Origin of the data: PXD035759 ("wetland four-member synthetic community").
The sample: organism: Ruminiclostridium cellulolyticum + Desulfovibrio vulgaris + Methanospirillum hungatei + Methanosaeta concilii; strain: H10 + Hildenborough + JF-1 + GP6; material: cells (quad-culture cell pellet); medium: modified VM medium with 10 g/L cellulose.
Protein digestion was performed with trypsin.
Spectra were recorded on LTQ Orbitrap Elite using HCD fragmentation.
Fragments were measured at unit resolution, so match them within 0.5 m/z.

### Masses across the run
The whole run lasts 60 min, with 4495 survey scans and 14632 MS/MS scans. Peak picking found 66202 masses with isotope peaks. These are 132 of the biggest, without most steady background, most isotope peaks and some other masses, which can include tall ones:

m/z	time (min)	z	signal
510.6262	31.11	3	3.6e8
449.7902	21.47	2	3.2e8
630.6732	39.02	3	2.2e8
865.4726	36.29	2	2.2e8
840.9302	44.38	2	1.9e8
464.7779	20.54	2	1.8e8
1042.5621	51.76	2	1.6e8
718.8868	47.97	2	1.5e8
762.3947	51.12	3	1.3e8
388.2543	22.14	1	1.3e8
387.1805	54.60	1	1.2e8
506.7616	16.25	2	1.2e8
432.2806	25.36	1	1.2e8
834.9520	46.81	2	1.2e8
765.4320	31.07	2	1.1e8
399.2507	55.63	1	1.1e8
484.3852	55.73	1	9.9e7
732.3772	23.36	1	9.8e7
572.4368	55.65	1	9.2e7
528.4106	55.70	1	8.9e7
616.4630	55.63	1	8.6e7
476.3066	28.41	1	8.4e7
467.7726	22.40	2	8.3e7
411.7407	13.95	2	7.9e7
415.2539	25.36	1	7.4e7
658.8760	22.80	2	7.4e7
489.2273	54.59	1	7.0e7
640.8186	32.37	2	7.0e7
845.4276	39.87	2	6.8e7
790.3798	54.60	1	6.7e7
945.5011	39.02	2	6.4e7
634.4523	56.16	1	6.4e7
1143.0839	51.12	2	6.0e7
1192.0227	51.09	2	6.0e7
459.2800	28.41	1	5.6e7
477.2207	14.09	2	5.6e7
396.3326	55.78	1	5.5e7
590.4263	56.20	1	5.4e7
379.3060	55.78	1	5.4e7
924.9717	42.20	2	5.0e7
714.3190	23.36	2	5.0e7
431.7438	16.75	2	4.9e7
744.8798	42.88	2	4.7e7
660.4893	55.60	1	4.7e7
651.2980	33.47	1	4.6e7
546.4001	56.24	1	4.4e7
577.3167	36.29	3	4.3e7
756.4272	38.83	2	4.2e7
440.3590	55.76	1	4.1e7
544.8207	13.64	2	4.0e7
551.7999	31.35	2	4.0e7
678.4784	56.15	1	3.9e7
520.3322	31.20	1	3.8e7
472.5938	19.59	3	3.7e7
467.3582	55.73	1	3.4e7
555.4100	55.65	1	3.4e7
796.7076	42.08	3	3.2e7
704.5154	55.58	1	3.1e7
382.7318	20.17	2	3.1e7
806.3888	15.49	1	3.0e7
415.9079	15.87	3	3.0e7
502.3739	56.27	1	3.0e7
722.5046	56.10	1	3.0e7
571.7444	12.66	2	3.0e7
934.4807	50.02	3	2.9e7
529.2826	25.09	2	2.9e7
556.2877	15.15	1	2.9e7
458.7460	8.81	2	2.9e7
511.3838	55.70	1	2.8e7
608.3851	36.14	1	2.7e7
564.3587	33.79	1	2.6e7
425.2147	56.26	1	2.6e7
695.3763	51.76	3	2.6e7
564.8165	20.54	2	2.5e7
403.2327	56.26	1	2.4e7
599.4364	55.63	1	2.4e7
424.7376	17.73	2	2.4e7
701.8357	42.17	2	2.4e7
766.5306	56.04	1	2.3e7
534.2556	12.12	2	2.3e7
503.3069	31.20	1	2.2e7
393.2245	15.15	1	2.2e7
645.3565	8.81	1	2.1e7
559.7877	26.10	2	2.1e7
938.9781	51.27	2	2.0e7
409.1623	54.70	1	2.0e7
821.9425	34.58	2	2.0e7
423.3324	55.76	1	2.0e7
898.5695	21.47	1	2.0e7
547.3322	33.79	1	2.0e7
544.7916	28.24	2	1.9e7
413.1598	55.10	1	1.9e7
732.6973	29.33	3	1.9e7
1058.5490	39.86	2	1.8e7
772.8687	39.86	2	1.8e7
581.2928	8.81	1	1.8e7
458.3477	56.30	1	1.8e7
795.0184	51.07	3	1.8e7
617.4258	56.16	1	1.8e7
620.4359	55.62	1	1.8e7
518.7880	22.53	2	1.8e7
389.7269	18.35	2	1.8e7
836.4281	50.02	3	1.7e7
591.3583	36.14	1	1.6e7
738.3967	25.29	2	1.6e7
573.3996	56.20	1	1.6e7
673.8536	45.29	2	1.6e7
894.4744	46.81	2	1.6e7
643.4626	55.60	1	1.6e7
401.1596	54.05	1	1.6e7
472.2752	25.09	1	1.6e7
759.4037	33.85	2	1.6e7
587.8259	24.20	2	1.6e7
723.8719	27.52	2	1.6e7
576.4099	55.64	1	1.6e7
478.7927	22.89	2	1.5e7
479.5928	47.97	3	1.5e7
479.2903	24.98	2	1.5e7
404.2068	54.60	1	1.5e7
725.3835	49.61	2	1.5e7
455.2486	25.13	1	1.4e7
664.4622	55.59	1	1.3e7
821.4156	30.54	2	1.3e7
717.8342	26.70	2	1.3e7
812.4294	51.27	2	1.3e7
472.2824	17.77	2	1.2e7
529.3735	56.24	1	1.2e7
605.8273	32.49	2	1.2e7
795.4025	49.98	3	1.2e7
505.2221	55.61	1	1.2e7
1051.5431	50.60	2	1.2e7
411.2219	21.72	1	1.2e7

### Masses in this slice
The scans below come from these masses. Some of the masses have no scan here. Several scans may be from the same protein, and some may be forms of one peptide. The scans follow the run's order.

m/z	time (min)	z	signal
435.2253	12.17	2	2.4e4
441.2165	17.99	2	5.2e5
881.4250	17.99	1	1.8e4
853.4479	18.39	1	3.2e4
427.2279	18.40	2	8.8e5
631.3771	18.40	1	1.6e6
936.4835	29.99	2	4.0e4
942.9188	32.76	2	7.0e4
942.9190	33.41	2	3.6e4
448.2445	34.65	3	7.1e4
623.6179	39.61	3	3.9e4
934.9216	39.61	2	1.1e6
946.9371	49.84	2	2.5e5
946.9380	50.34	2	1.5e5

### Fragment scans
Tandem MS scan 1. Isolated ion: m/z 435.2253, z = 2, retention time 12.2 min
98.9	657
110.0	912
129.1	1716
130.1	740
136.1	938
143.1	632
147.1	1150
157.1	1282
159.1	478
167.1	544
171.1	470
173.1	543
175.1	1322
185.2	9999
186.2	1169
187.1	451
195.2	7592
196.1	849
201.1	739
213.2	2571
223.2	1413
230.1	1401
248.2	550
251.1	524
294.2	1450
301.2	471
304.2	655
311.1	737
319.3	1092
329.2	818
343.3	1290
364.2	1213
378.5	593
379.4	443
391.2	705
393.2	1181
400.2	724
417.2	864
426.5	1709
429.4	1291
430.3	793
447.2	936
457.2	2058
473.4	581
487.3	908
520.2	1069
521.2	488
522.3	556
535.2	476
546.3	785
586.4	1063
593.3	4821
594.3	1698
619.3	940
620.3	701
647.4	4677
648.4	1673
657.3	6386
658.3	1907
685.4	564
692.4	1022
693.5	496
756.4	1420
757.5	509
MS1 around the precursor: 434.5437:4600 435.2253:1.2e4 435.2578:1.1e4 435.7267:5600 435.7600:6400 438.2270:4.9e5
Sequence: LVAEYM[+15.9949]K
Certainty: firm, 99%
Peak annotations:
129.1  y1-H2O
136.1  Y immonium
147.1  y1
185.2  a2
195.2  b2-H2O
213.2  b2
294.2  y2
329.2  y5^2
426.5  precursor-H2O^2
457.2  y3
586.4  y4
657.3  y5
658.3  y5 M+1
756.4  y6
757.5  y6 M+1

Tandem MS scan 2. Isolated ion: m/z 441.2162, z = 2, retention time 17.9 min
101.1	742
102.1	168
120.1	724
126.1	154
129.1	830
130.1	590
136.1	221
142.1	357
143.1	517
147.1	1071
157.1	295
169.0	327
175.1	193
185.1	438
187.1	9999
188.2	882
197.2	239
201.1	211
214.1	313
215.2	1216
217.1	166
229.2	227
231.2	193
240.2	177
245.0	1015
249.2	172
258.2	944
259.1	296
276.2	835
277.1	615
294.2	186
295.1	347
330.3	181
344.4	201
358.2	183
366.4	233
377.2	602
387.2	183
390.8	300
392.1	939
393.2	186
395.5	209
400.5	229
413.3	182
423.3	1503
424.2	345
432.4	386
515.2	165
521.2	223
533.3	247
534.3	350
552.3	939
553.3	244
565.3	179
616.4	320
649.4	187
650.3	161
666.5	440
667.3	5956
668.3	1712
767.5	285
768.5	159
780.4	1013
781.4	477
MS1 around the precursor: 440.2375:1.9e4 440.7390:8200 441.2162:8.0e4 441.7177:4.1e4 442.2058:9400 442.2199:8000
Sequence: TLDEFEK
Certainty: firm, 99%
Peak annotations:
120.1  F immonium
129.1  y1-H2O
147.1  y1
187.1  a2
197.2  b2-H2O
215.2  b2
258.2  y2-H2O
276.2  y2
390.8  y6^2
423.3  y3
424.2  y3 M+1
432.4  precursor-H2O^2
534.3  y4-H2O
552.3  y4
553.3  y4 M+1
667.3  y5
668.3  y5 M+1
780.4  y6
781.4  y6 M+1

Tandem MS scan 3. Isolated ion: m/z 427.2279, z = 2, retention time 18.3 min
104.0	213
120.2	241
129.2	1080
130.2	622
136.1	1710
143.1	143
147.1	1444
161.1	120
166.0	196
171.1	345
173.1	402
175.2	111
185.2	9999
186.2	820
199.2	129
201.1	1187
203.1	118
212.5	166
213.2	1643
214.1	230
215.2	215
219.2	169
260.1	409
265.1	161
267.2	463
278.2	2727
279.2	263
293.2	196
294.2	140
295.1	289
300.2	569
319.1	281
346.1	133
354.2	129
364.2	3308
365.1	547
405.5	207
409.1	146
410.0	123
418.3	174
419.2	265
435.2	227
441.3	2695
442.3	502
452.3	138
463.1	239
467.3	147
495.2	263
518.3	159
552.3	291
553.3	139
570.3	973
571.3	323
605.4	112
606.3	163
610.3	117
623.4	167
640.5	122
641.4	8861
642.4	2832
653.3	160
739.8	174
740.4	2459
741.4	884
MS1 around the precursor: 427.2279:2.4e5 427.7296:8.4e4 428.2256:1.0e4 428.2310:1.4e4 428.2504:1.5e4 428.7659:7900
Relative to scan 1, the neutral mass is about 15.99 Da lighter. Shared peaks include scan 1's b2 and y1. Shifted by that mass: that scan's y2 to 278.2, y3 to 441.3, y4 to 570.3, y5 to 641.4, y6 to 740.4.
Sequence: LVAEYMK
Certainty: firm, 99%
Peak annotations:
104.0  M immonium
129.2  y1-H2O
136.1  Y immonium
147.1  y1
185.2  a2
213.2  b2
260.1  y2-H2O
267.2  b3-NH3
278.2  y2
441.3  y3
442.3  y3 M+1
552.3  y4-H2O
570.3  y4
571.3  y4 M+1
641.4  y5
642.4  y5 M+1
740.4  y6
741.4  y6 M+1

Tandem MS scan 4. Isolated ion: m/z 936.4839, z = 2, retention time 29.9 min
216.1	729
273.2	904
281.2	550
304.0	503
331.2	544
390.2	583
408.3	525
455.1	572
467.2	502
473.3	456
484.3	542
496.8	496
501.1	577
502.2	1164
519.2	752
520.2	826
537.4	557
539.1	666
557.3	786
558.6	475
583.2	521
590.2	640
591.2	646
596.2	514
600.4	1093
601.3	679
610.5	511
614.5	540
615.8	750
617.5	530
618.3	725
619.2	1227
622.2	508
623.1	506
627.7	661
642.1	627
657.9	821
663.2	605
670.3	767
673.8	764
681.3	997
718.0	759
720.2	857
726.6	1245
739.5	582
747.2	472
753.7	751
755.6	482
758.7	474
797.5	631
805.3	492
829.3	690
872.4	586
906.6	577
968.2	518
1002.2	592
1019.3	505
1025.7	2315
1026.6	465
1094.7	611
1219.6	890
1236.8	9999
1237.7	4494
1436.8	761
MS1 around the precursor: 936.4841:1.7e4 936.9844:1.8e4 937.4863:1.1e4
Sequence: TNGYTVPNPNAQGNLIAK
Certainty: firm, 99%
Peak annotations:
216.1  b2
273.2  b3
331.2  y3
408.3  a4
519.2  b5-H2O
520.2  b5-NH3
537.4  b5
558.6  y5
618.3  b6-H2O
619.2  b6-NH3 or y12^2
726.6  y7-NH3
797.5  y8-NH3
1025.7  y10
1026.6  y10 M+1
1219.6  y12-NH3
1236.8  y12
1237.7  y12 M+1
1436.8  y14

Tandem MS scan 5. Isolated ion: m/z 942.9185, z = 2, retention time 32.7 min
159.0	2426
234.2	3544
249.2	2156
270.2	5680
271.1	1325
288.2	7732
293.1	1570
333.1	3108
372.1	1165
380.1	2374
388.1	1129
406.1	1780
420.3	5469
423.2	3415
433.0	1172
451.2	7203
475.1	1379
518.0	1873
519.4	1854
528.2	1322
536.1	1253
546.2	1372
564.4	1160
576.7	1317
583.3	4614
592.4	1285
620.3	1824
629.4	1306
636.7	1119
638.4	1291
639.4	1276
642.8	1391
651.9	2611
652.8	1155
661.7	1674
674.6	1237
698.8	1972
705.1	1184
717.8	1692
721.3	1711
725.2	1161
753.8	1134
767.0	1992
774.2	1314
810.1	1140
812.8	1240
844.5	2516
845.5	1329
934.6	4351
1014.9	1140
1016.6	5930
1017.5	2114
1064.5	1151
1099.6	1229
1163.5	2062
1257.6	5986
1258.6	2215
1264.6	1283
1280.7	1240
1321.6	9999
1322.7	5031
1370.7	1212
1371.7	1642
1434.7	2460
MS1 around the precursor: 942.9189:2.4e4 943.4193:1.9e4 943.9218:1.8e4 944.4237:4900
Sequence: ASEYIGTM[+15.9949]GDNFYSVSK
Certainty: firm, 99%
Peak annotations:
159.0  b2
234.2  y2
270.2  b3-H2O
288.2  b3
333.1  y3
420.3  y4
423.2  a4
451.2  b4
546.2  b5-H2O
564.4  b5
583.3  y5
717.8  y13^2
844.5  y7
845.5  y7 M+1
1016.6  y9
1017.5  y9 M+1
1163.5  y10
1264.6  y11
1321.6  y12
1322.7  y12 M+1
1434.7  y13

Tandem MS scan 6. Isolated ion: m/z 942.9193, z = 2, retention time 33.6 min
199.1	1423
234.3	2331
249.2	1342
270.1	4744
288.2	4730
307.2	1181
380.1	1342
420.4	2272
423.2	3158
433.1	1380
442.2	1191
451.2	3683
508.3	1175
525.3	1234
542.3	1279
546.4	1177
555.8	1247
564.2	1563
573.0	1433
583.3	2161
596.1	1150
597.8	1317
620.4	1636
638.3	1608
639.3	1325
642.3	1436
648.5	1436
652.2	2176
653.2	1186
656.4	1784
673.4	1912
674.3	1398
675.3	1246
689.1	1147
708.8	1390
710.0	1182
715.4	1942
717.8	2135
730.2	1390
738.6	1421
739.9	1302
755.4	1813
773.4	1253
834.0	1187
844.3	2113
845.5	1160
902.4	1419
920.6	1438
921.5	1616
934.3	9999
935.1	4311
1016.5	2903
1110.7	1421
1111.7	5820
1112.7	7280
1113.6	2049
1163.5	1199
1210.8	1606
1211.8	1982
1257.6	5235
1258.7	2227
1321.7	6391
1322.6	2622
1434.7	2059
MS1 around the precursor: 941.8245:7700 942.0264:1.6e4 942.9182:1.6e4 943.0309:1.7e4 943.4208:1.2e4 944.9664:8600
Same precursor as scan 5. Shared peaks include that scan's y2, y4, y5, y9, y10, y12, y13 and y13^2.
Sequence: ASEYIGTM[+15.9949]GDNFYSVSK
Certainty: firm, 99%
Peak annotations:
234.3  y2
270.1  b3-H2O
288.2  b3
420.4  y4
423.2  a4
451.2  b4
564.2  b5
583.3  y5
717.8  y13^2
934.3  precursor-H2O^2
1016.5  y9
1163.5  y10
1321.7  y12
1322.6  y12 M+1
1434.7  y13

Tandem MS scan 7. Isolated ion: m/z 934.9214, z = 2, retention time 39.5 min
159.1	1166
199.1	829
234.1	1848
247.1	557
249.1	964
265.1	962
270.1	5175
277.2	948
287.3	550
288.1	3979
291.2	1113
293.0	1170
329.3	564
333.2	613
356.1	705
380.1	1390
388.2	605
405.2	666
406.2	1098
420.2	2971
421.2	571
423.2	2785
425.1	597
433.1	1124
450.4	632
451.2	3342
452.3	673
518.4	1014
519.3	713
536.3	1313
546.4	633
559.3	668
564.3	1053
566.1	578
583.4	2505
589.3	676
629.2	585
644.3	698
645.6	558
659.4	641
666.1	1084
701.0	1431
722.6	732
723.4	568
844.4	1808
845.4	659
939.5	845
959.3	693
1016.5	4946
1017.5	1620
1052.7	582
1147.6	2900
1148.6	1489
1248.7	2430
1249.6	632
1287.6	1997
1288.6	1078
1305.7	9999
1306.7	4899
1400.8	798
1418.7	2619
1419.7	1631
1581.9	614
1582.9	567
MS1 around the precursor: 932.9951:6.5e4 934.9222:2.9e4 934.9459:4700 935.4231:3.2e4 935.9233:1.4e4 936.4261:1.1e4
Relative to scan 5, this peptide measures about 15.99 Da lighter. The peaks in common include that scan's b4, b5, y2, y3, y4, y5, y7 and y9. Shifted by that mass: that scan's y10 to 1147.6, y11 to 1248.7, y12 to 1305.7, y13 to 1418.7.
Sequence: ASEYIGTMGDNFYSVSK
Certainty: firm, 99%
Peak annotations:
159.1  b2
234.1  y2
270.1  b3-H2O
288.1  b3
333.2  y3
420.2  y4
421.2  y4 M+1
423.2  a4
433.1  b4-H2O
451.2  b4
452.3  b4 M+1
536.3  a5
546.4  b5-H2O
564.3  b5
583.4  y5
644.3  y12-H2O^2
701.0  y13-H2O^2
844.4  y7
845.4  y7 M+1
959.3  y8
1016.5  y9
1017.5  y9 M+1
1147.6  y10
1148.6  y10 M+1
1248.7  y11
1249.6  y11 M+1
1287.6  y12-H2O
1288.6  y12-H2O M+1
1305.7  y12
1306.7  y12 M+1
1400.8  y13-H2O
1418.7  y13
1419.7  y13 M+1
1581.9  y14
1582.9  y14 M+1

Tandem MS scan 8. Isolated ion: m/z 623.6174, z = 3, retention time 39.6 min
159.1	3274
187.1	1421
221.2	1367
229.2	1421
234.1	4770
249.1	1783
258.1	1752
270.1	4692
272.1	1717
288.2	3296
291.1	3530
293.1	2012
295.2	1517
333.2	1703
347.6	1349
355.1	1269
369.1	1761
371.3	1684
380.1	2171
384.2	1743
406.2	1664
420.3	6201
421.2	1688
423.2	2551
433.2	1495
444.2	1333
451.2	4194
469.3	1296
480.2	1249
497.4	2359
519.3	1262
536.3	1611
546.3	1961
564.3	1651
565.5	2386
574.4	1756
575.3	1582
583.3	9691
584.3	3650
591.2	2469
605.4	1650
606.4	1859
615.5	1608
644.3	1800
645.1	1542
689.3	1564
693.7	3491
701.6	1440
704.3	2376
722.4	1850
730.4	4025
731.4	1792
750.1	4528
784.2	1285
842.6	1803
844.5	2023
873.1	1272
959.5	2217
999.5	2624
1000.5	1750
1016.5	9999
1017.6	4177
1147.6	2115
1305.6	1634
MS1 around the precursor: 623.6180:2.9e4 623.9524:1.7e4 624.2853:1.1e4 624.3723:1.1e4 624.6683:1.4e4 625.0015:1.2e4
The same neutral mass as scan 7, at another charge and at about the same time. Shared peaks include that scan's y3, y4, y5, y7, y8, y9, y10 and y12.
Sequence: ASEYIGTMGDNFYSVSK
Certainty: firm, 99%
Peak annotations:
159.1  b2
234.1  y2
270.1  b3-H2O
288.2  b3
333.2  y3
420.3  y4
421.2  y4 M+1
423.2  a4 or y7^2
433.2  b4-H2O
451.2  b4
480.2  y8^2
536.3  a5
546.3  b5-H2O
564.3  b5
574.4  y10^2
583.3  y5
584.3  y5 M+1
704.3  b7-H2O
722.4  b7
730.4  y6
731.4  y6 M+1
844.5  y7
959.5  y8
1016.5  y9
1017.6  y9 M+1
1147.6  y10
1305.6  y12

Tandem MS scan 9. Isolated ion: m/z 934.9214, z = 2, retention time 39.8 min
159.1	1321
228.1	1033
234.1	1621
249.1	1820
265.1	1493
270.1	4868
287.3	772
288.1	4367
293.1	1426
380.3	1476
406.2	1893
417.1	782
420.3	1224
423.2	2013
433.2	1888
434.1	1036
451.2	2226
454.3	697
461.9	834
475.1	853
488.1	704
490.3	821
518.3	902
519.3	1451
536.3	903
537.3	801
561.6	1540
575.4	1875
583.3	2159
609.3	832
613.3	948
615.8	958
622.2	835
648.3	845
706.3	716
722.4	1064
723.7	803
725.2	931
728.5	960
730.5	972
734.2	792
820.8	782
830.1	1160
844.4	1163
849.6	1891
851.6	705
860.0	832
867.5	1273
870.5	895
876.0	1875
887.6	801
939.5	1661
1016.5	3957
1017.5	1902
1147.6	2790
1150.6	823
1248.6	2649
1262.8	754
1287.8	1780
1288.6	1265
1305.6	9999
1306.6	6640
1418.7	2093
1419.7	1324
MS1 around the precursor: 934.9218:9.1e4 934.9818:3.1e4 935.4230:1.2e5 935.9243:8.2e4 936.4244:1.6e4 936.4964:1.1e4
The same precursor as scan 7 and at about the same time. The peaks in common include scan 7's y4, y5, y7, y9, y10, y11, y12 and y13.
Sequence: ASEYIGTMGDNFYSVSK
Certainty: firm, 99%
Peak annotations:
159.1  b2
234.1  y2
270.1  b3-H2O
288.1  b3
420.3  y4
423.2  a4
433.2  b4-H2O
451.2  b4
536.3  a5
583.3  y5
722.4  b7
730.5  y6
844.4  y7
1016.5  y9
1017.5  y9 M+1
1147.6  y10
1248.6  y11
1305.6  y12
1306.6  y12 M+1
1418.7  y13
1419.7  y13 M+1

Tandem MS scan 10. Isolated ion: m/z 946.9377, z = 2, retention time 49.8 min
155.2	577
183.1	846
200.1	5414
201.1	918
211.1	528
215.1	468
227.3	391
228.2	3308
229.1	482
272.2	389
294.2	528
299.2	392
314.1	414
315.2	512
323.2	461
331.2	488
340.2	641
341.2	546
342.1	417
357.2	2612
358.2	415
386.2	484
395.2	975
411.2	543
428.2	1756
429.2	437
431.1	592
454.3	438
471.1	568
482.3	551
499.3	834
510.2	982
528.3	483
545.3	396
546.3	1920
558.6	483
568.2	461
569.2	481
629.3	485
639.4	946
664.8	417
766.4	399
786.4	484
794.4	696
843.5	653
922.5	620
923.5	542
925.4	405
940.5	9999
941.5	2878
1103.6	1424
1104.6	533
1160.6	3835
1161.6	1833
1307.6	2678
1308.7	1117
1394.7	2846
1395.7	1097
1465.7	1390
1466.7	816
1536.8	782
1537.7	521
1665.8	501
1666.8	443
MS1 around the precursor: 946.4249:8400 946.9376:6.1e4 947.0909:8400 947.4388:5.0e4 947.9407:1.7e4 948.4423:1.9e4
Sequence: NIQ[+0.9840]AASFGYPGFEDTFK
Certainty: firm, 98%
Peak annotations:
200.1  a2
211.1  b2-NH3
228.2  b2
294.2  y2
340.2  b3-NH3
357.2  b3
358.2  b3 M+1
395.2  y3
411.2  b4-NH3
428.2  b4
429.2  b4 M+1
482.3  b5-NH3
499.3  b5
510.2  y4
568.2  b6-H2O
569.2  b6-NH3
639.4  y5
786.4  y6
843.5  y7
922.5  y8-H2O
925.4  a9
940.5  y8
941.5  y8 M+1
1103.6  y9
1104.6  y9 M+1
1160.6  y10
1161.6  y10 M+1
1307.6  y11
1308.7  y11 M+1
1394.7  y12
1395.7  y12 M+1
1465.7  y13
1466.7  y13 M+1
1536.8  y14
1537.7  y14 M+1
1665.8  y15
1666.8  y15 M+1

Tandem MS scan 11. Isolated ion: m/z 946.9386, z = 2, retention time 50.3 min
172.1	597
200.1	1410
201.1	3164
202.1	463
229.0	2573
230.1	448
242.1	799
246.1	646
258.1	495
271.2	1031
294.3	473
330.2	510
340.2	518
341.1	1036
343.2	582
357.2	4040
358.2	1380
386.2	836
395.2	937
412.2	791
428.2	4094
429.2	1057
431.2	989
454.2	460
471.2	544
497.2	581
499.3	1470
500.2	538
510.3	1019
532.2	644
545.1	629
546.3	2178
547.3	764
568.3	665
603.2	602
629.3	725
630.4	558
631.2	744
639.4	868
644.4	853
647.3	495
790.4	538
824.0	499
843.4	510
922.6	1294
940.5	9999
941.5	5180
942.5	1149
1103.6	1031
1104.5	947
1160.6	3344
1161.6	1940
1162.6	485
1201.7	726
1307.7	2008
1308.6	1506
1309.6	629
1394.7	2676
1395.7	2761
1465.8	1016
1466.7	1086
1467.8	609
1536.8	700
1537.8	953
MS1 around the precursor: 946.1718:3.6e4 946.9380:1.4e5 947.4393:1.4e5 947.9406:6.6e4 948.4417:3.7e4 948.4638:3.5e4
The same precursor as scan 10. A modification may sit on another residue here, which would move the fragments between the two sites. Recurring here: that scan's y7, y8, y9, y10, y11, y12, y13 and y14.
Sequence: N[+0.9840]IQAASFGYPGFEDTFK
Certainty: good, 95%
Peak annotations:
201.1  a2
229.0  b2
294.3  y2
340.2  b3-NH3
357.2  b3
358.2  b3 M+1
395.2  y3
428.2  b4
429.2  b4 M+1
499.3  b5
500.2  b5 M+1
510.3  y4
568.3  b6-H2O
639.4  y5
790.4  b8
824.0  y15-H2O^2
843.4  y7
922.6  y8-H2O
940.5  y8
941.5  y8 M+1
1103.6  y9
1160.6  y10
1161.6  y10 M+1
1307.7  y11
1308.6  y11 M+1
1394.7  y12
1395.7  y12 M+1
1465.8  y13
1466.7  y13 M+1
1536.8  y14

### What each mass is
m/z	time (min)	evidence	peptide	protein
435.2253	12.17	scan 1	LVAEYM[+15.9949]K	Extracellular solute-binding protein family 1 (B8I4H9)
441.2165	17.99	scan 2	TLDEFEK	Extracellular solute-binding protein family 1 (B8I9C7)
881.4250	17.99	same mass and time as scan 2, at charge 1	TLDEFEK	Extracellular solute-binding protein family 1 (B8I9C7)
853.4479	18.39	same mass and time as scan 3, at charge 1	LVAEYMK	Extracellular solute-binding protein family 1 (B8I4H9)
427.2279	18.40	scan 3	LVAEYMK	Extracellular solute-binding protein family 1 (B8I4H9)
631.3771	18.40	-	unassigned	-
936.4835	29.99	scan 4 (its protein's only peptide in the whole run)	TNGYTVPNPNAQGNLIAK	Beta-ketoacyl synthase (B8I8J9) (rests on one peptide)
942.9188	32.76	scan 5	ASEYIGTM[+15.9949]GDNFYSVSK	Extracellular solute-binding protein family 1 (B8I9C7)
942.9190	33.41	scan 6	ASEYIGTM[+15.9949]GDNFYSVSK	Extracellular solute-binding protein family 1 (B8I9C7)
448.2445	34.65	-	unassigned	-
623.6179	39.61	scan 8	ASEYIGTMGDNFYSVSK	Extracellular solute-binding protein family 1 (B8I9C7)
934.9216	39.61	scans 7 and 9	ASEYIGTMGDNFYSVSK	Extracellular solute-binding protein family 1 (B8I9C7)
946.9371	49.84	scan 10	NIQ[+0.9840]AASFGYPGFEDTFK	Extracellular solute-binding protein family 1 (B8I4H9)
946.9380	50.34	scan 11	N[+0.9840]IQAASFGYPGFEDTFK	Extracellular solute-binding protein family 1 (B8I4H9)

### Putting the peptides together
- Scans 1, 3, 10 and 11: 2 peptides of Extracellular solute-binding protein family 1 (Ccel_0145, B8I4H9). These scans cover residues 435-451 and 507-513 of its 530 residues.
- Scans 2, 5, 6, 7, 8 and 9: 2 peptides of Extracellular solute-binding protein family 1 (Ccel_1025, B8I9C7). These scans cover residues 189-195 and 328-344 of its 444 residues.